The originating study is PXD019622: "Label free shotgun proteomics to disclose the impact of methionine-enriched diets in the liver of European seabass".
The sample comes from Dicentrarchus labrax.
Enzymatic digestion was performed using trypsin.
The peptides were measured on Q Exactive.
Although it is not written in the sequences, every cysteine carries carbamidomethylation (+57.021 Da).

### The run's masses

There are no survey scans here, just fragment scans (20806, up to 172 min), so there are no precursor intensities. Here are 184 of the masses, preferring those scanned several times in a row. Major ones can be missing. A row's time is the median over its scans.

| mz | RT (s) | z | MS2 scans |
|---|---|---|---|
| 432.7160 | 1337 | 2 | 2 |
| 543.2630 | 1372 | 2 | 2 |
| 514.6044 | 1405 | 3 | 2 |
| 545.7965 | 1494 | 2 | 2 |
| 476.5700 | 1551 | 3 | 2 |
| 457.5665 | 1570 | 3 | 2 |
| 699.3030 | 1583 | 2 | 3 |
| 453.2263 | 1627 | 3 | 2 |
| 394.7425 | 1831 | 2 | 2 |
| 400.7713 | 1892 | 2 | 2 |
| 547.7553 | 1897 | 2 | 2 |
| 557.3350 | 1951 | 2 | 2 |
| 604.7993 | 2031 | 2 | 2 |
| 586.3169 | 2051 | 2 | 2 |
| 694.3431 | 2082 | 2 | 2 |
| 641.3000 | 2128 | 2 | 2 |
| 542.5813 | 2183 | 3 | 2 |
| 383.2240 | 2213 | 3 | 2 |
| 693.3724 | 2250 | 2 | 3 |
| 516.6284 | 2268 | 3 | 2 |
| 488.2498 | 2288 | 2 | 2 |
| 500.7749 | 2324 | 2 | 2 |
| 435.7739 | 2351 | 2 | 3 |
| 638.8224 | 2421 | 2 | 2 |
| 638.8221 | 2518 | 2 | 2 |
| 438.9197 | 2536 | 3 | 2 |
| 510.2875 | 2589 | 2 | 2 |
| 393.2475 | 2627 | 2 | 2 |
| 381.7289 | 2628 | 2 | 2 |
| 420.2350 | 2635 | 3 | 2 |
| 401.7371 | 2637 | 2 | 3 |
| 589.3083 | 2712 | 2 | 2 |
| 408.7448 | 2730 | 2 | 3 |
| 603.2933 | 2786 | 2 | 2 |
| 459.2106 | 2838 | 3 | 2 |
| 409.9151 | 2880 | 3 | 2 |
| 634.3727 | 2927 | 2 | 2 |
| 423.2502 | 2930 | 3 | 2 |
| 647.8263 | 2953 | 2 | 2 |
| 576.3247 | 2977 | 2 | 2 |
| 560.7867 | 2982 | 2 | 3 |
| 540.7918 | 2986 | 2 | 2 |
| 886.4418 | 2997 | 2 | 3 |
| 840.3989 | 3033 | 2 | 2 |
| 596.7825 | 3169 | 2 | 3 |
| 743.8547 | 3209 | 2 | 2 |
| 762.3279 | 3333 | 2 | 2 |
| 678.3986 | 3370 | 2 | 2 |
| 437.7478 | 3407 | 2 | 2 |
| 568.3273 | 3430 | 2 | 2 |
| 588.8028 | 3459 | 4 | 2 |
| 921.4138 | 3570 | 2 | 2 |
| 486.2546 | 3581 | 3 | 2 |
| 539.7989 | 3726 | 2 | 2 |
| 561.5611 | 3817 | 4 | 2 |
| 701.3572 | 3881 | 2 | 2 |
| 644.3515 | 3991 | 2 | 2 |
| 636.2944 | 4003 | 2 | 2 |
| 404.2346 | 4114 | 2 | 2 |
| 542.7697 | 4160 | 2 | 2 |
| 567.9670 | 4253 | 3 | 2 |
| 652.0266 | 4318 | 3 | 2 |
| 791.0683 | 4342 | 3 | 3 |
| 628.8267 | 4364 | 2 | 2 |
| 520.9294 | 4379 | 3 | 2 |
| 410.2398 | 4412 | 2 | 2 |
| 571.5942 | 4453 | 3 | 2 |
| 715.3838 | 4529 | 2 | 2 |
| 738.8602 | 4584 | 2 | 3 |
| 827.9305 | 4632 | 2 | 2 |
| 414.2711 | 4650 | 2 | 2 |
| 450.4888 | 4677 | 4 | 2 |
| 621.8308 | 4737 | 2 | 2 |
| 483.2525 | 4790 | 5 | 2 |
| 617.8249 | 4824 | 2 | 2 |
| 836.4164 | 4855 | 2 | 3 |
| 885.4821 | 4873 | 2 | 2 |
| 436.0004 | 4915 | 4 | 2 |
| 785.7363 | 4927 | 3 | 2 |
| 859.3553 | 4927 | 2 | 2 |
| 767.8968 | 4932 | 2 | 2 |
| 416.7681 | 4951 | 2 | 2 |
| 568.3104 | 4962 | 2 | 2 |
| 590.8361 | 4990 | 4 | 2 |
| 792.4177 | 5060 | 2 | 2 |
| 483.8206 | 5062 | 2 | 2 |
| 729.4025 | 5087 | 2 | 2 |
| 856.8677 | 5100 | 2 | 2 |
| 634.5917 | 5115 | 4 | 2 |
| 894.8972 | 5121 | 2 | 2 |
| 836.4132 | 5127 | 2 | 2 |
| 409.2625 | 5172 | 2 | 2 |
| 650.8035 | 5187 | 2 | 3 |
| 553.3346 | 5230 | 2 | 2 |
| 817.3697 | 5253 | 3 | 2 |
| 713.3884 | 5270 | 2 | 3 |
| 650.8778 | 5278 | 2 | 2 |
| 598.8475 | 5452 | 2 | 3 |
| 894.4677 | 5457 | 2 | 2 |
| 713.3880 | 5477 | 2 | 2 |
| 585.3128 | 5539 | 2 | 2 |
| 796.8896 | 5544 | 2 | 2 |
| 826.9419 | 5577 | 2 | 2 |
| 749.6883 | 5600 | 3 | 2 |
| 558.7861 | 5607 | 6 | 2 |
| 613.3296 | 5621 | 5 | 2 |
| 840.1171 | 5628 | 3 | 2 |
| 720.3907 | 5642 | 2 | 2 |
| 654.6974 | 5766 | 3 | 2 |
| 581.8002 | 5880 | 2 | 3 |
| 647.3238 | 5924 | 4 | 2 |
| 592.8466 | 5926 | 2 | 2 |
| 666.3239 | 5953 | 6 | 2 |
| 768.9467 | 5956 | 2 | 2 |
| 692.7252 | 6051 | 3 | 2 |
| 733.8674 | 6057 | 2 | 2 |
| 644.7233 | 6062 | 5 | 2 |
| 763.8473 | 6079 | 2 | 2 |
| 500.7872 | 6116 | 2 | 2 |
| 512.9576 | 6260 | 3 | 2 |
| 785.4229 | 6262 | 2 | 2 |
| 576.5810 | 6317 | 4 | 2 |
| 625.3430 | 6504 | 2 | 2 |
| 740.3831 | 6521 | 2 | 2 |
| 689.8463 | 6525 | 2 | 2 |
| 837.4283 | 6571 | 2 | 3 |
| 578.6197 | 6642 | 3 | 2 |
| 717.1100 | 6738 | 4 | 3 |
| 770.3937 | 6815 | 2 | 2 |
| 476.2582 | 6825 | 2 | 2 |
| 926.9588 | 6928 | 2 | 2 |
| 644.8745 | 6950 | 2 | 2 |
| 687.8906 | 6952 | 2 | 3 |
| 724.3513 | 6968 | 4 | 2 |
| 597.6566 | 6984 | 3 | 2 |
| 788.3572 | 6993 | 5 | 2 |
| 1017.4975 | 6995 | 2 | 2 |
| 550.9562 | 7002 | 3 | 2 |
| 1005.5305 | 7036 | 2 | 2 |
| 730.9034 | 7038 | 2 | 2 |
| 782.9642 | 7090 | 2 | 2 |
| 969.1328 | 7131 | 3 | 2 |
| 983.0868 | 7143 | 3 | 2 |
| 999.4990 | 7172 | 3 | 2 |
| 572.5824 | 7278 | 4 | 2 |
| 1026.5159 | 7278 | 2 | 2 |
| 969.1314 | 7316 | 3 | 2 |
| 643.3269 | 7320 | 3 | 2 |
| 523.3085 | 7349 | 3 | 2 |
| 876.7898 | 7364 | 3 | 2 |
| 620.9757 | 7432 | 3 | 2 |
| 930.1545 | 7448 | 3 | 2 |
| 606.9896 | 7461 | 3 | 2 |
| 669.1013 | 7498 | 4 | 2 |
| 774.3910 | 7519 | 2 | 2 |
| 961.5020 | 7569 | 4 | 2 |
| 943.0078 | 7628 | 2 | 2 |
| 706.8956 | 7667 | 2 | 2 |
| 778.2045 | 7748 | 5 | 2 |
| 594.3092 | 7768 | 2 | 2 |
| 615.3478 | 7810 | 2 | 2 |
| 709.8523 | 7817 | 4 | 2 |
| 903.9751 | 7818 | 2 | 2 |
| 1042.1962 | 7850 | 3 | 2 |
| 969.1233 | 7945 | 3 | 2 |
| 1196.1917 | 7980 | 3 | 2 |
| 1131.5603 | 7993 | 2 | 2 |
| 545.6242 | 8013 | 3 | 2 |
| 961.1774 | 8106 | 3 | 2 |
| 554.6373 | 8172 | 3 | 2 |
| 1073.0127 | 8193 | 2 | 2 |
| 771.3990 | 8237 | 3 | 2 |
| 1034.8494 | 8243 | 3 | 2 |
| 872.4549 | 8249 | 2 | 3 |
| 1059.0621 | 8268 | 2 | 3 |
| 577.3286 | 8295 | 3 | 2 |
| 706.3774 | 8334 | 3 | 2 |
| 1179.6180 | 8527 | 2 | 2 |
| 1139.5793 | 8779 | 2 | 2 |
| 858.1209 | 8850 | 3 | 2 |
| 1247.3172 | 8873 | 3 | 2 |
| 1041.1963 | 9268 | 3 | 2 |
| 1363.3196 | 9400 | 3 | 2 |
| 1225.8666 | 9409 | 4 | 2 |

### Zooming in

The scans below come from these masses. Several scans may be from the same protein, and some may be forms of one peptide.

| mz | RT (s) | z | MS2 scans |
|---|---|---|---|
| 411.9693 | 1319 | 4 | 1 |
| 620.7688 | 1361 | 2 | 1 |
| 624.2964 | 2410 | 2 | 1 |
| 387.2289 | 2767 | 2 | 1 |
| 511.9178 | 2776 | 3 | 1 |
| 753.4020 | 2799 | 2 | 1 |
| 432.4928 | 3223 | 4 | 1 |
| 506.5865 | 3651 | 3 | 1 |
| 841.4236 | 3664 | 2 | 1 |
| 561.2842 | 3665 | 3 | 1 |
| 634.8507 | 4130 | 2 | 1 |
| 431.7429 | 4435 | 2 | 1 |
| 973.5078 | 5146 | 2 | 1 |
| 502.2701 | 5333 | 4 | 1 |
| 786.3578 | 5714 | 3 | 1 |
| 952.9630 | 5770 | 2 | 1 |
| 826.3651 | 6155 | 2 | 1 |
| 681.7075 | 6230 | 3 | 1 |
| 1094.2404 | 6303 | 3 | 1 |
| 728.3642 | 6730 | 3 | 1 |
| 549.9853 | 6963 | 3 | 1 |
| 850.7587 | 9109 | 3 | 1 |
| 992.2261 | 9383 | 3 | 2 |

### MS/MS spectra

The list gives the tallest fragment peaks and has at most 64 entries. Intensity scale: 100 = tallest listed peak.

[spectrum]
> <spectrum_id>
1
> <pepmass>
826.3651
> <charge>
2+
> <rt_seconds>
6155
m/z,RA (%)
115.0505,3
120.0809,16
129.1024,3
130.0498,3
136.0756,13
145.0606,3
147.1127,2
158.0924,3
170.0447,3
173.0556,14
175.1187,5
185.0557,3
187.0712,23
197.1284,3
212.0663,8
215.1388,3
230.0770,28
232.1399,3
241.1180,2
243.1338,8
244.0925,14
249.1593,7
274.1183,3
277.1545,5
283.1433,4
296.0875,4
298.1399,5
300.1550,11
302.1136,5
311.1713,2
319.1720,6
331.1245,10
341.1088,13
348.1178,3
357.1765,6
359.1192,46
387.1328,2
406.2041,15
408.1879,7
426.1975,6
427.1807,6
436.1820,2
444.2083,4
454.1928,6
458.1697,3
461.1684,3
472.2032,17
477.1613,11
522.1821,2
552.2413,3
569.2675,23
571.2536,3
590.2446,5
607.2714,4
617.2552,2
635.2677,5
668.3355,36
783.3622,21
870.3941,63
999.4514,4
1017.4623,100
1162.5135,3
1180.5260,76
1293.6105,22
Leading candidate: none found

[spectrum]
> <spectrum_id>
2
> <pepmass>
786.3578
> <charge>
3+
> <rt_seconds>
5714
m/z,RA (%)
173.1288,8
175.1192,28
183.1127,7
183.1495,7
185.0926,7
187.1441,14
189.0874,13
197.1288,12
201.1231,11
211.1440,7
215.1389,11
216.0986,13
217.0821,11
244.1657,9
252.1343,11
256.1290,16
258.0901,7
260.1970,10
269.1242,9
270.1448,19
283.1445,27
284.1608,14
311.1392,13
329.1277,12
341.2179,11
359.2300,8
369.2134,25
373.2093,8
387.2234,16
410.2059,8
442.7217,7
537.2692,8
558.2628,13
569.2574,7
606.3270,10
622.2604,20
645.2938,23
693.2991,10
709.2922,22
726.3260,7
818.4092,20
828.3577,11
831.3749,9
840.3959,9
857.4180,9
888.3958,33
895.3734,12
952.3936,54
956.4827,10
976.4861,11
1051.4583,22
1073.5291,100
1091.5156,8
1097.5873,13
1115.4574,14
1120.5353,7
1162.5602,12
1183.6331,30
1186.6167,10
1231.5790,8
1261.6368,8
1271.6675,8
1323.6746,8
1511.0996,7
Leading candidate: LTNSPCALVASQYGWSGNM(+15.99)ER (confidence 90%)
From: Endoplasmin (A0A8C4HS86)
Marked peaks:
175.1192 y1
187.1441 a2
197.1288 b2-H2O
215.1389 b2
329.1277 int(PCA)
558.2628 y5-CH4SO
622.2604 y5
645.2938 y6-CH4SO
709.2922 y6
726.3260 b7-H2O
831.3749 y7-CH4SO
840.3959 b8-NH3
857.4180 b8
888.3958 y8-CH4SO
895.3734 y7
952.3936 y8
956.4827 b9
1051.4583 y9-CH4SO
1115.4574 y9

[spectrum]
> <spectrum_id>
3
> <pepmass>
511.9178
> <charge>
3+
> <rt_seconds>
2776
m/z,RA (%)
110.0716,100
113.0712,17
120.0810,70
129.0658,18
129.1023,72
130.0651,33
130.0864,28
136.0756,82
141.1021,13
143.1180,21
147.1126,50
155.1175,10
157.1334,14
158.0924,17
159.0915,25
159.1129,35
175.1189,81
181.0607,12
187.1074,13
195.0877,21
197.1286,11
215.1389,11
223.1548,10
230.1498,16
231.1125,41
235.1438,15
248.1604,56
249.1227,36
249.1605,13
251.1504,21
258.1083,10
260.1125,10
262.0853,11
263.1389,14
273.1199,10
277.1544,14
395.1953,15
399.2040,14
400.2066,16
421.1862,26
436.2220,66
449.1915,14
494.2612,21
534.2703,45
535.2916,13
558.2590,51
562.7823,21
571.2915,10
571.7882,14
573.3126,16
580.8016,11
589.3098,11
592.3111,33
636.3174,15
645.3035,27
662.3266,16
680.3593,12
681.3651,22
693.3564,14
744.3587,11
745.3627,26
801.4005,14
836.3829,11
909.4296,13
Leading candidate: NM(+15.99)LHITDTGVGMTK (confidence 99%)
From: Endoplasmin (A0A8C4HS86)
Marked peaks:
110.0716 Imm-H
129.1023 y1-H2O
130.0864 y1-NH3
147.1126 y1
230.1498 y2-H2O
248.1604 y2
262.0853 b2
436.2220 y4
535.2916 y5
571.2915 y11-H2O²⁺
571.7882 y11-H2O²⁺ iso1
592.3111 y6
693.3564 y7
909.4296 y9

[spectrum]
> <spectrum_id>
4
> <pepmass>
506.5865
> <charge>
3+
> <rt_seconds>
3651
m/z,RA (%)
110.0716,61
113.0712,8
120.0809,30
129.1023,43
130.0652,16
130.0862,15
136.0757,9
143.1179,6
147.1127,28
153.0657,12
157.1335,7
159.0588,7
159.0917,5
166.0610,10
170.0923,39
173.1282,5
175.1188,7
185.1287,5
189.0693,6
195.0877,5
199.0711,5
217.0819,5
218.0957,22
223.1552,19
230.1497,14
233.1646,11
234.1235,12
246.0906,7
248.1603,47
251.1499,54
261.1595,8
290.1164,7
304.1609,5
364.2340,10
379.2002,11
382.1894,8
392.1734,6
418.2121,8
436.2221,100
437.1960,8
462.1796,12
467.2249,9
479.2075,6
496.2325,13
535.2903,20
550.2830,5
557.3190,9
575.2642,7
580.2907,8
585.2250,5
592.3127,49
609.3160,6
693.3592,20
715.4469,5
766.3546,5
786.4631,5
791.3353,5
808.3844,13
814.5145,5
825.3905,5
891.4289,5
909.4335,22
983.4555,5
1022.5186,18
Relative to scan 3, this peptide measures about 15.99 Da lighter. The peaks in common include that scan's y1, y2, y4, y5, y6, y7 and y9. Moved by the same mass: that scan's b2 to 246.0906.
Leading candidate: NMLHITDTGVGMTK (confidence 99%)
From: Endoplasmin (A0A8C4HS86)
Marked peaks:
110.0716 Imm-H
129.1023 y1-H2O
130.0862 y1-NH3
147.1127 y1
189.0693 int(GM)
199.0711 int(TD-H2O)
217.0819 int(TD)
218.0957 a2
223.1552 int(LH-CO)
230.1497 y2-H2O
246.0906 b2
248.1603 y2
251.1499 int(LH)
290.1164 int(GMT)
364.2340 int(LHI)
379.2002 y3
382.1894 int(MLH)
418.2121 y4-H2O
436.2221 y4
467.2249 int(HITD)
479.2075 b4-NH3
496.2325 b4
535.2903 y5
580.2907 y11²⁺
592.3127 y6
609.3160 b5
693.3592 y7
808.3844 y8
825.3905 b7
891.4289 y9-H2O
909.4335 y9
983.4555 b9
1022.5186 y10

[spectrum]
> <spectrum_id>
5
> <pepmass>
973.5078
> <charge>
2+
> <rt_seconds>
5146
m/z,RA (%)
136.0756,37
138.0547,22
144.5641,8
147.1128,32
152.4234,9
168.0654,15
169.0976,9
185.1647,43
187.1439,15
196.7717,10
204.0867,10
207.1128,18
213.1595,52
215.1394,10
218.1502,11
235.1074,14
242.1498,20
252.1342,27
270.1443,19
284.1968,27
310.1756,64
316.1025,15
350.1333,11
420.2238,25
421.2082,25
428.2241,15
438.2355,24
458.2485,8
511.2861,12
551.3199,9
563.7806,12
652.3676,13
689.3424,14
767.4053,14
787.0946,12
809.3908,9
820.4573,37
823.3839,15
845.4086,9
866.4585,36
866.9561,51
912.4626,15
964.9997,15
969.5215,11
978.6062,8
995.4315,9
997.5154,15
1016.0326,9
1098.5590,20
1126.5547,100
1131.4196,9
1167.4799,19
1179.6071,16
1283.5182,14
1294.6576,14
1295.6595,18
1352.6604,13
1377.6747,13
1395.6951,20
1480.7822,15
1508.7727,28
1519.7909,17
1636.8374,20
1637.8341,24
Leading candidate: VN(+0.98)GRPLEMVEPATLQYK (confidence 98%)
From: Small ribosomal subunit protein uS9 (rps16, A0A8C4I373)
Marked peaks:
136.0756 Imm-Y
147.1128 y1
169.0976 int(PA)
187.1439 int(TL-CO)
215.1394 int(TL)
242.1498 int(LQ)
252.1342 int(PAT-H2O)
270.1443 int(PAT)
310.1756 y2
420.2238 y3-H2O
421.2082 y3-NH3
428.2241 b4
438.2355 y3
511.2861 int(PATLQ)
551.3199 y4
563.7806 b10²⁺
652.3676 y5
689.3424 b13-H2O²⁺
767.4053 b7
820.4573 y7
866.4585 y15²⁺
866.9561 y15²⁺ iso1
964.9997 precursor-NH3²⁺
969.5215 a9
997.5154 b9
1098.5590 a10
1126.5547 b10
1179.6071 y10
1294.6576 b12
1295.6595 b12 iso1
1377.6747 b13-H2O
1395.6951 b13
1480.7822 a14
1508.7727 b14
1636.8374 b15
1637.8341 b15 iso1

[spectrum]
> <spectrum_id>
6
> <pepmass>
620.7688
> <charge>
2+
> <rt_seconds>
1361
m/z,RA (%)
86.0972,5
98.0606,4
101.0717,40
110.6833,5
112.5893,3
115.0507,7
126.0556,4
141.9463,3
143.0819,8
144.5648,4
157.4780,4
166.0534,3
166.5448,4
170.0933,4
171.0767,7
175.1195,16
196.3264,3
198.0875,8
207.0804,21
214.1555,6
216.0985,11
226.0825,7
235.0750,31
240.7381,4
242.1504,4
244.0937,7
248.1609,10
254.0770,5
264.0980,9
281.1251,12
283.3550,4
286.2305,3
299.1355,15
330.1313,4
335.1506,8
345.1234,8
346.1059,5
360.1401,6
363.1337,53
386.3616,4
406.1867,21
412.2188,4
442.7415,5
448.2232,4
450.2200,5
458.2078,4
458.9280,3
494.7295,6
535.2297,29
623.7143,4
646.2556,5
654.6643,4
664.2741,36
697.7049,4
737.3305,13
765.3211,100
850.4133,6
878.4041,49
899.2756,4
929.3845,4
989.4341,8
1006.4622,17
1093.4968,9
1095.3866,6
Leading candidate: M(+15.99)SQITEEACR (confidence 99%)
From: Zgc:162297 (zgc:162297, A0A8P4G5M6)
Marked peaks:
86.0972 Imm-L/I
101.0717 Imm-Q
171.0767 b2-CH4SO
175.1195 y1
198.0875 int(SQ-H2O)
207.0804 a2
214.1555 int(QI-CO)
216.0985 int(SQ)
235.0750 b2
242.1504 int(QI)
299.1355 b3-CH4SO
330.1313 int(EEA)
335.1506 y2
345.1234 b3-H2O
346.1059 b3-NH3
360.1401 int(TEE)
363.1337 b3
406.1867 y3
412.2188 b4-CH4SO
458.2078 b4-H2O
494.7295 y8-H2O²⁺
535.2297 y4
664.2741 y5
765.3211 y6
878.4041 y7
989.4341 y8-NH3
1006.4622 y8
1093.4968 y9

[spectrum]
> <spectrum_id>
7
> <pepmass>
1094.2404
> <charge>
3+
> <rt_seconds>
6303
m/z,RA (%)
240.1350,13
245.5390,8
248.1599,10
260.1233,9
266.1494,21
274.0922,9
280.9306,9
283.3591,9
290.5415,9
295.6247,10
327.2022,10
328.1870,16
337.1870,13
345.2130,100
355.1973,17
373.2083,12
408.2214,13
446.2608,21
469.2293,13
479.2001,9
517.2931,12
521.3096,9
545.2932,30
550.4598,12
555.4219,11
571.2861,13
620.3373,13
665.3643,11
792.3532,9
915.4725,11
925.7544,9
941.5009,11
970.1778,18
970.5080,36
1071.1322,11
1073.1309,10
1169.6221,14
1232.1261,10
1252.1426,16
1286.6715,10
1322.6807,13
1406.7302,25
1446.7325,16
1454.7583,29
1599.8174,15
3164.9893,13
Leading candidate: LTGTPPAAAYSPQGLRPGVPAESPAMVFATPTK (confidence 90%)
From: Cytochrome c oxidase subunit 7A2-like, mitochondrial (COX7R, E6ZHP9)
Marked peaks:
240.1350 int(PAA)
248.1599 y2
260.1233 int(TGT)
266.1494 int(PPA)
327.2022 y3-H2O
328.1870 y3-NH3
337.1870 int(PPAA)
345.2130 y3
355.1973 b4-H2O
373.2083 b4
408.2214 int(PPAAA)
446.2608 y4
517.2931 y5
571.2861 int(PPAAAY)
620.3373 b7-H2O
1169.6221 y23²⁺
1286.6715 y25²⁺
1446.7325 y14
1454.7583 y29²⁺

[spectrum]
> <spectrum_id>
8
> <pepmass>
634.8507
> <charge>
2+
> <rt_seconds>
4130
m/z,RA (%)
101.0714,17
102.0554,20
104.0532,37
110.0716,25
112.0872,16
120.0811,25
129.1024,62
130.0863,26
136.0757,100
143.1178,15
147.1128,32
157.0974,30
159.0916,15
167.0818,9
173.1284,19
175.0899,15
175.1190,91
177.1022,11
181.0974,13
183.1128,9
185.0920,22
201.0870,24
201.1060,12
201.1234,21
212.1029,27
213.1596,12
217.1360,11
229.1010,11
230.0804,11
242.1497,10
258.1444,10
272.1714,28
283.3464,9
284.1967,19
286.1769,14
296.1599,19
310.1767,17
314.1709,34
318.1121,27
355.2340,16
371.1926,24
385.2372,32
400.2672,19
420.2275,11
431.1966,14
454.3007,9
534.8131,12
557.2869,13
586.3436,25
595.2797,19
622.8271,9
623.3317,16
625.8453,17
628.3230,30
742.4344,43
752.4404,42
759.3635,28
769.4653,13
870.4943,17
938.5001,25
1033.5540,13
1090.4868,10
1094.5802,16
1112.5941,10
Leading candidate: (+42.01)-ASLGEPVRLER (confidence 98%)
From: Protein lin-7 homolog (lin7c, A0A8P4FVT5)
Marked peaks:
102.0554 Imm-E
112.0872 Imm-R-NH3
175.1190 y1
201.0870 b2
258.1444 int(SLG)
286.1769 a3
296.1599 b3-H2O
314.1709 b3
371.1926 b4
385.2372 y6²⁺
534.8131 y9²⁺
625.8453 precursor-H2O²⁺
752.4404 y6-NH3
769.4653 y6
938.5001 y8-NH3
1094.5802 b10
Probably co-isolated: SPMIDNPNYQGVWKPR (3+), giving b2 185.0920, y2 272.1714, y3 400.2672, y4 586.3436, y6 742.4344, y7 870.4943, y8 1033.5540

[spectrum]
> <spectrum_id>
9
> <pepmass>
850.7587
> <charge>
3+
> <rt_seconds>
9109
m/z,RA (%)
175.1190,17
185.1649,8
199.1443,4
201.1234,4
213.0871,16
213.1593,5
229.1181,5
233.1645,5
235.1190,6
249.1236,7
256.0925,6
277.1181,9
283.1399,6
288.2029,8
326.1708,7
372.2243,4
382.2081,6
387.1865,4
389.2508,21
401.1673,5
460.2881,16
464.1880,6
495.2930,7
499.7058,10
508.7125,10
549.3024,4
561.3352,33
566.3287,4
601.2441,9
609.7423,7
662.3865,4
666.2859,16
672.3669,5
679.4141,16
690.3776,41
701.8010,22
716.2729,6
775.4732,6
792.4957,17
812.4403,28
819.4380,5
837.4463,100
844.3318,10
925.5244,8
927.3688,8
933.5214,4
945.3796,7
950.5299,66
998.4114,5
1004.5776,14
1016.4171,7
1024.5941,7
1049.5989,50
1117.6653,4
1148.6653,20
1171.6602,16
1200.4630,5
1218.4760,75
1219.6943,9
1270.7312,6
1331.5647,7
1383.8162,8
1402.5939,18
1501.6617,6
Leading candidate: VN(+0.98)ADAEDQTASDLAVVLFETATLR (confidence 95%)
From: Endoplasmin (A0A8C4HS86)
Marked peaks:
175.1190 y1
185.1649 int(VL-CO)
199.1443 int(VV)
201.1234 int(DL-CO)
213.1593 int(VL)
229.1181 int(DL)
249.1236 int(FE-CO)
277.1181 int(FE)
288.2029 y2
372.2243 y3-NH3
387.1865 int(ASDL)
389.2508 y3
401.1673 b4
460.2881 y4
561.3352 y5
566.3287 y10-NH3²⁺
601.2441 b6
672.3669 y6-H2O
690.3776 y6
716.2729 b7
819.4380 y7-H2O
837.4463 y7
844.3318 b8
927.3688 b9-H2O
945.3796 b9
950.5299 y8
998.4114 b10-H2O
1016.4171 b10
1049.5989 y9
1148.6653 y10
1200.4630 b12-H2O
1218.4760 b12
1219.6943 y11
1331.5647 b13
1402.5939 b14
1501.6617 b15

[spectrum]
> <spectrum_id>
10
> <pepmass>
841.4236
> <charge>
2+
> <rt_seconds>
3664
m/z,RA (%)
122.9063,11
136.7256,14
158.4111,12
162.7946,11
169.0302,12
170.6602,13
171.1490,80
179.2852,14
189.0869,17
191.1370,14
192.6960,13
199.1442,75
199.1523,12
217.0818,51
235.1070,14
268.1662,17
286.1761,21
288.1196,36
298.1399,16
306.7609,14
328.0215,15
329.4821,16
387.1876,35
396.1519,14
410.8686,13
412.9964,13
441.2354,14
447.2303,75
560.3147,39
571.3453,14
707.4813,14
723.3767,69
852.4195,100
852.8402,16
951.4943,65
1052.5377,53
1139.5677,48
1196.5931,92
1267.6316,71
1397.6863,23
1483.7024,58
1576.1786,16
Leading candidate: VVSEAGSTVEYLGTNR (confidence 99%)
From: Cytochrome c oxidase subunit 7A2-like, mitochondrial (COX7R, E6ZHP9)
Marked peaks:
171.1490 a2
189.0869 int(ST)
199.1442 b2
217.0818 int(SE)
268.1662 b3-H2O
286.1761 b3
288.1196 int(SEA)
387.1876 int(VSEA)
447.2303 y4
560.3147 y5
723.3767 y6
852.4195 y7
951.4943 y8
1052.5377 y9
1139.5677 y10
1196.5931 y11
1267.6316 y12
1483.7024 y14

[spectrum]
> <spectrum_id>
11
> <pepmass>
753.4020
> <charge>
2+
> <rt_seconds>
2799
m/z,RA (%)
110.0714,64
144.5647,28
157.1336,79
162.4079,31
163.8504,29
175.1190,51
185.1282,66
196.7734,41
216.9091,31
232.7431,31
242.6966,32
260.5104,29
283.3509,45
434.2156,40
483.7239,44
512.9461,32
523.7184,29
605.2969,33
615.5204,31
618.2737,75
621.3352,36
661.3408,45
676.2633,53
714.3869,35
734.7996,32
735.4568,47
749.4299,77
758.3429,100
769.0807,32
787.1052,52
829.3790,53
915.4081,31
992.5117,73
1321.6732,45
Leading candidate: ALETVQDKEAVFR (confidence 90%)
From: Phospholipase A-2-activating protein (A0A8C4I0E7)
Marked peaks:
157.1336 a2
175.1190 y1
185.1282 b2
621.3352 y5
661.3408 y11²⁺
749.4299 y6
992.5117 y8
1321.6732 y11

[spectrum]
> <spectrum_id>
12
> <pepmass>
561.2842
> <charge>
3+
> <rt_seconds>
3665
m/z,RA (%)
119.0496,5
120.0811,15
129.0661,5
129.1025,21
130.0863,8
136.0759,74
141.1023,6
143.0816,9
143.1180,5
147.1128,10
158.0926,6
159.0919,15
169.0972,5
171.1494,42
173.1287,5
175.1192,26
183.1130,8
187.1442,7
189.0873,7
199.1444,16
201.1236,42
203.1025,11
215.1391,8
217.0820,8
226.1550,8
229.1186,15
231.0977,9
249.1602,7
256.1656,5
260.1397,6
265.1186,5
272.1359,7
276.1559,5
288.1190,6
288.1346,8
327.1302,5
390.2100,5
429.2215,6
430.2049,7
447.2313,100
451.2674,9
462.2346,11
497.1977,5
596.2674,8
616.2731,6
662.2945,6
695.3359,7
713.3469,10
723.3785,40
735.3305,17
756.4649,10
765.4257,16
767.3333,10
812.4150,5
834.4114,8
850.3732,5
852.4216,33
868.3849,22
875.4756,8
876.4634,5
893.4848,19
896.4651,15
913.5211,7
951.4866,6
Same neutral mass as scan 10, at another charge and at about the same time. Recurring here: scan 10's b2, y4, y6, y7 and y8.
Leading candidate: VVSEAGSTVEYLGTNR (confidence 90%)
From: Cytochrome c oxidase subunit 7A2-like, mitochondrial (COX7R, E6ZHP9)
Marked peaks:
129.0661 int(AG)
136.0759 Imm-Y
158.0926 y1-NH3
171.1494 a2
173.1287 int(TV-CO)
175.1192 y1
183.1130 int(TV-H2O)
189.0873 int(ST)
199.1444 b2
201.1236 int(TV)
217.0820 int(SE)
229.1186 int(VE)
272.1359 y2-NH3
288.1190 int(SEA)
390.2100 y3
429.2215 y4-H2O
430.2049 y4-NH3
447.2313 y4
713.3469 b8-H2O
723.3785 y6
812.4150 b9-H2O
834.4114 y7-H2O
852.4216 y7
951.4866 y8

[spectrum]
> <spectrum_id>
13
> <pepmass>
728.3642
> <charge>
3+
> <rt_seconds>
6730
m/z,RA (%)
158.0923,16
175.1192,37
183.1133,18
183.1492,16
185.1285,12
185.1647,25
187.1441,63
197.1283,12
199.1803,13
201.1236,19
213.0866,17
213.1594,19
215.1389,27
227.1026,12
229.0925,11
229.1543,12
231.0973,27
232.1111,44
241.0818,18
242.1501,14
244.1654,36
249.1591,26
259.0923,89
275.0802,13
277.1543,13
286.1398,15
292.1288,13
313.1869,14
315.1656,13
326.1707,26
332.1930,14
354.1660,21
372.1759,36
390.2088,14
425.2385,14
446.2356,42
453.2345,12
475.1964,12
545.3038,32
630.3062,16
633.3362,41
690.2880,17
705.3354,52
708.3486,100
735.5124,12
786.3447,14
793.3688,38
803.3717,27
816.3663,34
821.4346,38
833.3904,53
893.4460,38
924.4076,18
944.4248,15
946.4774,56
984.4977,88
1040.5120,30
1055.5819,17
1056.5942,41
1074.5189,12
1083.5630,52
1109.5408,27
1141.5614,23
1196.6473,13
Leading candidate: TLNCSNIASLYLQCVNNAK (confidence 90%)
From: Coiled-coil-helix-coiled-coil-helix domain containing 3a (chchd3a, A0A8P4KI91)
Marked peaks:
187.1441 a2
197.1283 b2-H2O
201.1236 y2-NH3
215.1389 b2
315.1656 y3-NH3
332.1930 y3
446.2356 y4
475.1964 int(LNCS)
545.3038 y5
690.2880 b6
705.3354 y6
786.3447 b7-NH3
803.3717 b7
816.3663 y7-NH3
833.3904 y7
946.4774 y8
1074.5189 b10
1109.5408 y9

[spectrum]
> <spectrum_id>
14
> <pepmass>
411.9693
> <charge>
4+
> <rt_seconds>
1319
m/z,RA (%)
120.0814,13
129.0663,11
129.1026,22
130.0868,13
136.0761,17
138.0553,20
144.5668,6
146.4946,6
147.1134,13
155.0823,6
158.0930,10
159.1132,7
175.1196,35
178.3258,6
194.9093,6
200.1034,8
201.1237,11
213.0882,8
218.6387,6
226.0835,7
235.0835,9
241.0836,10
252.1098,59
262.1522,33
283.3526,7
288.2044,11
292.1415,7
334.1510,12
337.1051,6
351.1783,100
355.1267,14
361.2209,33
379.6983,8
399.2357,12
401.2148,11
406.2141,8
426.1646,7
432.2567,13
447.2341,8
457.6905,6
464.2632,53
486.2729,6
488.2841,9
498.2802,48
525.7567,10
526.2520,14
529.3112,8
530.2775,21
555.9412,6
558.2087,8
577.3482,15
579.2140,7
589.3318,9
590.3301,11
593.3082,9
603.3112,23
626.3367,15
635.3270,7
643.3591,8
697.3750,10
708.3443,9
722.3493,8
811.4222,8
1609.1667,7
Leading candidate: NHVILQENAQHVSR (confidence 99%)
From: CWF19-like protein 1 (cwf19l1, A0A8C4HAU5)
Marked peaks:
158.0930 y1-NH3
175.1196 y1
200.1034 int(AQ)
235.0835 b2-NH3
252.1098 b2
262.1522 y2
334.1510 b3-NH3
351.1783 b3
361.2209 y3
406.2141 y7²⁺
447.2341 b4-NH3
464.2632 b4
498.2802 y4
525.7567 y9-H2O²⁺
526.2520 y9-NH3²⁺
577.3482 b5
626.3367 y5
697.3750 y6
811.4222 y7

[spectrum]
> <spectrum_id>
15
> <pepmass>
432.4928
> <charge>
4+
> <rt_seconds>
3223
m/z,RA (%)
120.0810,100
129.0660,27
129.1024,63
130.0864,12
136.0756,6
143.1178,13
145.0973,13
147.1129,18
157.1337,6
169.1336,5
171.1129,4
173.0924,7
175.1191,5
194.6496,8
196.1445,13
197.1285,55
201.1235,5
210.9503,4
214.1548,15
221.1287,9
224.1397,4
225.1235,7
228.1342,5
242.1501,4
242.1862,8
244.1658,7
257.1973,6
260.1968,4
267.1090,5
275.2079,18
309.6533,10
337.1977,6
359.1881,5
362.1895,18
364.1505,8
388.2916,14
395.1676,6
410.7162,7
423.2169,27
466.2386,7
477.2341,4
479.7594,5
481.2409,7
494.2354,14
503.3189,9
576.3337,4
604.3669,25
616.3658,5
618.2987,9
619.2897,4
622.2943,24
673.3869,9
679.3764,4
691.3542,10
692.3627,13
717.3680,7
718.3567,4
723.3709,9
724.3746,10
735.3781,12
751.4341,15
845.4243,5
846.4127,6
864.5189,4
Leading candidate: QIGAEHVQIFTDIKK (confidence 99%)
From: Zgc:162297 (zgc:162297, A0A8P4G5M6)
Marked peaks:
120.0810 Imm-F
129.0660 int(GA)
129.1024 y1-H2O
130.0864 y1-NH3
143.1178 int(IG-CO)
147.1129 y1
171.1129 int(IG)
194.6496 y3²⁺
214.1548 a2
224.1397 b2-H2O
225.1235 b2-NH3
228.1342 int(VQ)
242.1501 b2
242.1862 int(IK)
257.1973 y2-H2O
267.1090 int(EH)
275.2079 y2
309.6533 b6-H2O²⁺
359.1881 b7-H2O²⁺
364.1505 int(FTD)
388.2916 y3
395.1676 int(GAEH)
423.2169 b8-H2O²⁺
477.2341 int(IFTD)
479.7594 b9-H2O²⁺
481.2409 b5-H2O
494.2354 int(EHVQ)
503.3189 y4
604.3669 y5
618.2987 b6-H2O
619.2897 b6-NH3
679.3764 y11²⁺
717.3680 b7-H2O
718.3567 b7-NH3
735.3781 b7
751.4341 y6
845.4243 b8-H2O
846.4127 b8-NH3
864.5189 y7

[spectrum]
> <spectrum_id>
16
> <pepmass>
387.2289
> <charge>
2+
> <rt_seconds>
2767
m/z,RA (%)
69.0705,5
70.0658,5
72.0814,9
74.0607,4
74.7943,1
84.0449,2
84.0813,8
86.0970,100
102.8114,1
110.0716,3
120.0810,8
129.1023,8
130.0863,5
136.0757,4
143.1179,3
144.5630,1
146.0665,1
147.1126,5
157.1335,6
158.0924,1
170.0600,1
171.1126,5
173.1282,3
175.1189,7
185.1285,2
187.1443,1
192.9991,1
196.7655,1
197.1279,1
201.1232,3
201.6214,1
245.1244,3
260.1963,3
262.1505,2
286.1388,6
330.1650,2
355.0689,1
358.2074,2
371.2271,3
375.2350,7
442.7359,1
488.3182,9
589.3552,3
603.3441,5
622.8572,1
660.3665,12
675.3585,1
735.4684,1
Leading candidate: IGDILSR (confidence 98%)
From: Glyceronephosphate O-acyltransferase 2 (gnpat2, A0A8P4GG48)
Marked peaks:
86.0970 Imm-L/I
143.1179 a2
158.0924 y1-NH3
171.1126 b2
173.1282 int(LS-CO)
175.1189 y1
201.1232 int(LS)
245.1244 y2-NH3
262.1505 y2
286.1388 b3
358.2074 y3-NH3
375.2350 y3
488.3182 y4
603.3441 y5
660.3665 y6

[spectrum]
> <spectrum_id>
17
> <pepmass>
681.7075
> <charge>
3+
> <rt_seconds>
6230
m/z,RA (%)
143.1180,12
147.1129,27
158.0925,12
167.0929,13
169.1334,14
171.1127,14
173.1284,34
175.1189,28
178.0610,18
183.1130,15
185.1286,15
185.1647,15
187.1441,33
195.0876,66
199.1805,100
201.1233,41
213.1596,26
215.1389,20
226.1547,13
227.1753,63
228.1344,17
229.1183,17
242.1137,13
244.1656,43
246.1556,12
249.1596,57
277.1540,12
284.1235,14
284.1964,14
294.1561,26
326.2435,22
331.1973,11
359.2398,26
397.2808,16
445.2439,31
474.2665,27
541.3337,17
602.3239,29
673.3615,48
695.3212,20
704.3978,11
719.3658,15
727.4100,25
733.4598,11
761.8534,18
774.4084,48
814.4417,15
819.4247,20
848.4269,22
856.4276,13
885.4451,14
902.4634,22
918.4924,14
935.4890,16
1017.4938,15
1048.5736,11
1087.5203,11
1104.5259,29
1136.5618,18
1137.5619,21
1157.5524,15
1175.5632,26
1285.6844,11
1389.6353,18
Leading candidate: LLVALGTTVASDQTAQDLAR (confidence 99%)
From: Phospholipase A-2-activating protein (A0A8C4I0E7)
Marked peaks:
158.0925 y1-NH3
175.1189 y1
199.1805 a2
227.1753 b2
246.1556 y2
284.1964 int(LVA)
326.2435 b3
359.2398 y3
397.2808 b4
474.2665 y4
602.3239 y5
673.3615 y6
774.4084 y7
885.4451 y8-NH3
902.4634 y8
1017.4938 y9
1104.5259 y10
1157.5524 y11-H2O
1175.5632 y11

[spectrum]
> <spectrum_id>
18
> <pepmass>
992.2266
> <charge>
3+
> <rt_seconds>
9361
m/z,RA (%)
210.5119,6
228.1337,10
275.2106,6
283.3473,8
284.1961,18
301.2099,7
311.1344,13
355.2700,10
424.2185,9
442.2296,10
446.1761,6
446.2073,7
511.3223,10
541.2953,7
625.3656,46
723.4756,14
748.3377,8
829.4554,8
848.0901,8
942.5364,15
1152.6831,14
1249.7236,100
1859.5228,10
Leading candidate: IVAVIGAVVDVQFDEGLPPILNALEVAGR (confidence 60%); else something else (confidence 40%)
From: ATP synthase subunit beta (LOC127378844, A0A8C4HFH1), if the peptide is right
Marked peaks:
228.1337 int(VQ)
284.1961 b3
442.2296 int(VDVQ)
625.3656 y12²⁺
723.4756 b8
829.4554 y8
942.5364 y9
1152.6831 y11
1249.7236 y12

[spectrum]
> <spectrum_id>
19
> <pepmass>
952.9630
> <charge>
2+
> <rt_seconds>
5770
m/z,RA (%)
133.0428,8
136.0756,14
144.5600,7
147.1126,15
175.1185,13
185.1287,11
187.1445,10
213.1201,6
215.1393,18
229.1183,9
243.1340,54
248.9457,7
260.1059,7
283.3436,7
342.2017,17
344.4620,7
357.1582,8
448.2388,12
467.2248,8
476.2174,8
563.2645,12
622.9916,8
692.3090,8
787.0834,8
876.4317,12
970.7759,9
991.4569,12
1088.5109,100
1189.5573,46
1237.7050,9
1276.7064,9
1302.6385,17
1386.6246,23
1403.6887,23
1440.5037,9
Leading candidate: IEVCTLTPDAIEDDSVK (confidence 99%)
From: Calpain 2, (m/II) large subunit b (capn2b, A0A8P4K4G3)
Marked peaks:
133.0428 Imm-C(cam)
147.1126 y1
185.1287 int(AI)
215.1393 a2
229.1183 int(EV)
243.1340 b2
260.1059 int(VC)
342.2017 b3
448.2388 y4
476.2174 int(CTLT)
563.2645 y5
692.3090 y6
876.4317 y8
991.4569 y9
1088.5109 y10
1189.5573 y11
1302.6385 y12
1403.6887 y13

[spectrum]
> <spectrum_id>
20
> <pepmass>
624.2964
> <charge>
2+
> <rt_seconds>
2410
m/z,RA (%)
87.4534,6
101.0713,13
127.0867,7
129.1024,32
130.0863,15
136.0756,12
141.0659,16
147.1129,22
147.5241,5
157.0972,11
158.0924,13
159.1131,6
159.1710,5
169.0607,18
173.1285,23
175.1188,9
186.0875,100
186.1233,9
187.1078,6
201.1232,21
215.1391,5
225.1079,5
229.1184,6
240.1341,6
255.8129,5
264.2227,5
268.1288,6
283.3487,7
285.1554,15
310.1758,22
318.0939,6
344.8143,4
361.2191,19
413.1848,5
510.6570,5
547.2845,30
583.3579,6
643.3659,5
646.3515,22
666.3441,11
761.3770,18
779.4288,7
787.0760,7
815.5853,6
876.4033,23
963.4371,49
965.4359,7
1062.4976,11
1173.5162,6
Leading candidate: ANVSDDVADSVR (confidence 99%)
From: a variant or close relative of Triosephosphate isomerase (tpi1b, A0A8C4EEL3)
Marked peaks:
158.0924 a2
159.1131 int(VS-CO)
169.0607 b2-NH3
175.1188 y1
186.0875 b2
187.1078 int(VS)
268.1288 b3-NH3
285.1554 b3
318.0939 int(SDD)
361.2191 y3
547.2845 y5
646.3515 y6
761.3770 y7
876.4033 y8
963.4371 y9
1062.4976 y10

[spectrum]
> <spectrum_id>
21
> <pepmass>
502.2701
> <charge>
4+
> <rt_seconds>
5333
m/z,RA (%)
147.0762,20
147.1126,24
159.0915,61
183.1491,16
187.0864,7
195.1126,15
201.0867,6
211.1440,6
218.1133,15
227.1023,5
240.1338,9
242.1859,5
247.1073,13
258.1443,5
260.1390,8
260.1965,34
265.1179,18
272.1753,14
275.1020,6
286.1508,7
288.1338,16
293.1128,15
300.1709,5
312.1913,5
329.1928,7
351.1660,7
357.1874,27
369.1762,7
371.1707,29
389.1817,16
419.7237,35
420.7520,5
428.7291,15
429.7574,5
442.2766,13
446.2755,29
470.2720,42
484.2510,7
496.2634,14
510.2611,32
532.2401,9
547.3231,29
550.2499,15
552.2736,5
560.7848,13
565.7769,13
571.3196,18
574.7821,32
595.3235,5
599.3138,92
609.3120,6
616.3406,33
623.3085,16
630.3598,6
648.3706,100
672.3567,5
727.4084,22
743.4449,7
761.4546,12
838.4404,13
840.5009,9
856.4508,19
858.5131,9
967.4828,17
Leading candidate: REALEKEYEPLTTWLK (confidence 99%)
From: Endoplasmin (A0A8C4HS86)
Marked peaks:
147.1126 y1
159.0915 Imm-W
183.1491 int(PL-CO)
201.0867 int(EA)
211.1440 int(PL)
227.1023 int(EP)
240.1338 int(EK-H2O)
242.1859 y2-H2O
258.1443 int(EK)
260.1390 int(TW-CO)
260.1965 y2
265.1179 int(EY-CO)
272.1753 int(WL-CO)
275.1020 int(EY-H2O)
286.1508 b2
288.1338 int(TW)
293.1128 int(EY)
300.1709 int(WL)
312.1913 int(PLT)
329.1928 a3
357.1874 b3
371.1707 int(TTW-H2O)
389.1817 int(TTW)
419.7237 b7-H2O²⁺
420.7520 y7-H2O²⁺
428.7291 b7²⁺
429.7574 y7²⁺
442.2766 a4
446.2755 y3
470.2720 b4
510.2611 b8²⁺
547.3231 y4
550.2499 int(EKEY)
565.7769 b9-H2O²⁺
571.3196 a5
574.7821 b9²⁺
599.3138 b5
623.3085 b10²⁺
630.3598 y5-H2O
648.3706 y5
727.4084 b6
743.4449 y6-H2O
761.4546 y6
838.4404 b7-H2O
840.5009 y7-H2O
856.4508 b7
858.5131 y7

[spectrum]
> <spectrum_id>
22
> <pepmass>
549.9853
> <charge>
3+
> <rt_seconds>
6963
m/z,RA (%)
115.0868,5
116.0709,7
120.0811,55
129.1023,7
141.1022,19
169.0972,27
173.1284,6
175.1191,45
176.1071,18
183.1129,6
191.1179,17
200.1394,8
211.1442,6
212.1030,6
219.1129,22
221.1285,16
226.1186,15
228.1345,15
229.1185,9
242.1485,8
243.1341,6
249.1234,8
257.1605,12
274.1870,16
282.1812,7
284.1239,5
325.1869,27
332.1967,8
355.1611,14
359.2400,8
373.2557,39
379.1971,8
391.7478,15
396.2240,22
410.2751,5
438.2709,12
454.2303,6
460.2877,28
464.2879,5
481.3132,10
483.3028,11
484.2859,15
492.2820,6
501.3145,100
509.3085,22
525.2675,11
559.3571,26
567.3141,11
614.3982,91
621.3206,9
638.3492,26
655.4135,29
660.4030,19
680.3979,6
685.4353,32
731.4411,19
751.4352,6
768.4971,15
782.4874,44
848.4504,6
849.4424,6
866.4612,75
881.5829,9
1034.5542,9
Leading candidate: APLNLEIDPAIQVVR (confidence 99%)
From: Keratin 5 (krt5, A0A8C4GPA9) (or a close relative)
Marked peaks:
141.1022 a2
169.0972 b2
175.1191 y1
200.1394 int(LN-CO)
211.1442 int(PL)
228.1345 int(LN)
229.1185 int(ID)
242.1485 int(IQ)
243.1341 int(LE)
257.1605 y2-NH3
274.1870 y2
282.1812 b3
284.1239 int(DPA)
325.1869 int(PLN)
373.2557 y3
379.1971 b4-NH3
391.7478 y7²⁺
396.2240 b4
438.2709 int(PLNL)
481.3132 a5
483.3028 y4-H2O
484.2859 y4-NH3
492.2820 b5-NH3
501.3145 y4
509.3085 b5
567.3141 int(PLNLE)
614.3982 y5
621.3206 b6-NH3
638.3492 b6
680.3979 int(PLNLEI)
685.4353 y6
751.4352 b7
782.4874 y7
848.4504 b8-H2O
849.4424 b8-NH3
866.4612 b8
1034.5542 b10

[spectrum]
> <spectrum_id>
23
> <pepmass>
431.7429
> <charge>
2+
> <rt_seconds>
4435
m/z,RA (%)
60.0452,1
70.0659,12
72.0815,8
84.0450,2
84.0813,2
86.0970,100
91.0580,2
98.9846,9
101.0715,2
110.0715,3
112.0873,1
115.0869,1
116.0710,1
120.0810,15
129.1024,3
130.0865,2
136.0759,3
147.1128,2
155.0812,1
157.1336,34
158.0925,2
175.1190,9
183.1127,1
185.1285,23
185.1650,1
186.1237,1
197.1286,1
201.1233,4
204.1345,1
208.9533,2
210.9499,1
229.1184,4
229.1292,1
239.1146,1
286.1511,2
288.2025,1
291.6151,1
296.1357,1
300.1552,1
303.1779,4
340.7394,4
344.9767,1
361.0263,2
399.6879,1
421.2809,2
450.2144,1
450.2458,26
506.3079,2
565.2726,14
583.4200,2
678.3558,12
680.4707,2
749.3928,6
Leading candidate: LALDFGAR (confidence 99%)
From: Glyceronephosphate O-acyltransferase 2 (gnpat2, A0A8P4GG48)
Marked peaks:
86.0970 Imm-L/I
112.0873 Imm-R-NH3
120.0810 Imm-F
157.1336 a2
158.0925 y1-NH3
175.1190 y1
185.1285 b2
201.1233 int(LD-CO)
229.1184 int(LD)
229.1292 y2-NH3
286.1511 y3-NH3
300.1552 int(ALD)
303.1779 y3
450.2458 y4
565.2726 y5
678.3558 y6
749.3928 y7

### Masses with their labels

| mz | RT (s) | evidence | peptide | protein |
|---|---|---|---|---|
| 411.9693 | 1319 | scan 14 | NHVILQENAQHVSR | cwf19l1 |
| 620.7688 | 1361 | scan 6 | M(+15.99)SQITEEACR | Zgc:162297 (A0A8P4G5M6) |
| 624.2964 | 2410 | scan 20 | ANVSDDVADSVR | a variant or close relative of tpi1b |
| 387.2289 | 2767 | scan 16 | IGDILSR | gnpat2 |
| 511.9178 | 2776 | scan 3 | NM(+15.99)LHITDTGVGMTK | Endoplasmin (A0A8C4HS86) |
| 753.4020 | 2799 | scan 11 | ALETVQDKEAVFR | Phospholipase A-2-activating protein (A0A8C4I0E7) |
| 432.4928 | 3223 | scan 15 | QIGAEHVQIFTDIKK | Zgc:162297 (A0A8P4G5M6) |
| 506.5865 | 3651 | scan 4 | NMLHITDTGVGMTK | Endoplasmin (A0A8C4HS86) |
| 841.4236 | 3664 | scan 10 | VVSEAGSTVEYLGTNR | COX7R |
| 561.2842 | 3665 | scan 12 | VVSEAGSTVEYLGTNR | COX7R |
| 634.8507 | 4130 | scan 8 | (+42.01)-ASLGEPVRLER | lin7c |
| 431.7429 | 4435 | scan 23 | LALDFGAR | gnpat2 |
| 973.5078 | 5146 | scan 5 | VN(+0.98)GRPLEMVEPATLQYK | rps16 |
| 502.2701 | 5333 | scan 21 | REALEKEYEPLTTWLK | Endoplasmin (A0A8C4HS86) |
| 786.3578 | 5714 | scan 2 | LTNSPCALVASQYGWSGNM(+15.99)ER | Endoplasmin (A0A8C4HS86) |
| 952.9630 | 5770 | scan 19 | IEVCTLTPDAIEDDSVK | capn2b |
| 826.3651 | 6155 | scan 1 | unassigned | - |
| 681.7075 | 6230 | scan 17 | LLVALGTTVASDQTAQDLAR | Phospholipase A-2-activating protein (A0A8C4I0E7) |
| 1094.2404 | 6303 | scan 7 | LTGTPPAAAYSPQGLRPGVPAESPAMVFATPTK | COX7R |
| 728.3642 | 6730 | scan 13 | TLNCSNIASLYLQCVNNAK | chchd3a |
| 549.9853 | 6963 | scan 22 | APLNLEIDPAIQVVR | krt5 (or a close relative) |
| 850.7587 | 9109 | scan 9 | VN(+0.98)ADAEDQTASDLAVVLFETATLR | Endoplasmin (A0A8C4HS86) |
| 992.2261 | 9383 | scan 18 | IVAVIGAVVDVQFDEGLPPILNALEVAGR (uncertain) | ATP synthase subunit beta (A0A8C4HFH1), if the peptide is right |

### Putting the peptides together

- Scans 2, 3, 4, 9 and 21: 4 peptides of Endoplasmin (A0A8C4HS86). These scans cover residues 143-156, 611-626, 643-663 and 704-727 of its 801 residues.
- Scans 6 and 15: 2 peptides of Zgc:162297 (zgc:162297, A0A8P4G5M6). These scans cover residues 33-42 and 146-160 of its 268 residues.
- Scans 7, 10 and 12: 2 peptides of Cytochrome c oxidase subunit 7A2-like, mitochondrial (COX7R, E6ZHP9). These scans cover residues 12-60 of its 115 residues.
- Scans 11 and 17: 2 peptides of Phospholipase A-2-activating protein (A0A8C4I0E7). These scans cover residues 736-768 of its 832 residues.
- Scans 16 and 23: 2 peptides of Glyceronephosphate O-acyltransferase 2 (gnpat2, A0A8P4GG48). These scans cover residues 405-412 and 657-663 of its 678 residues.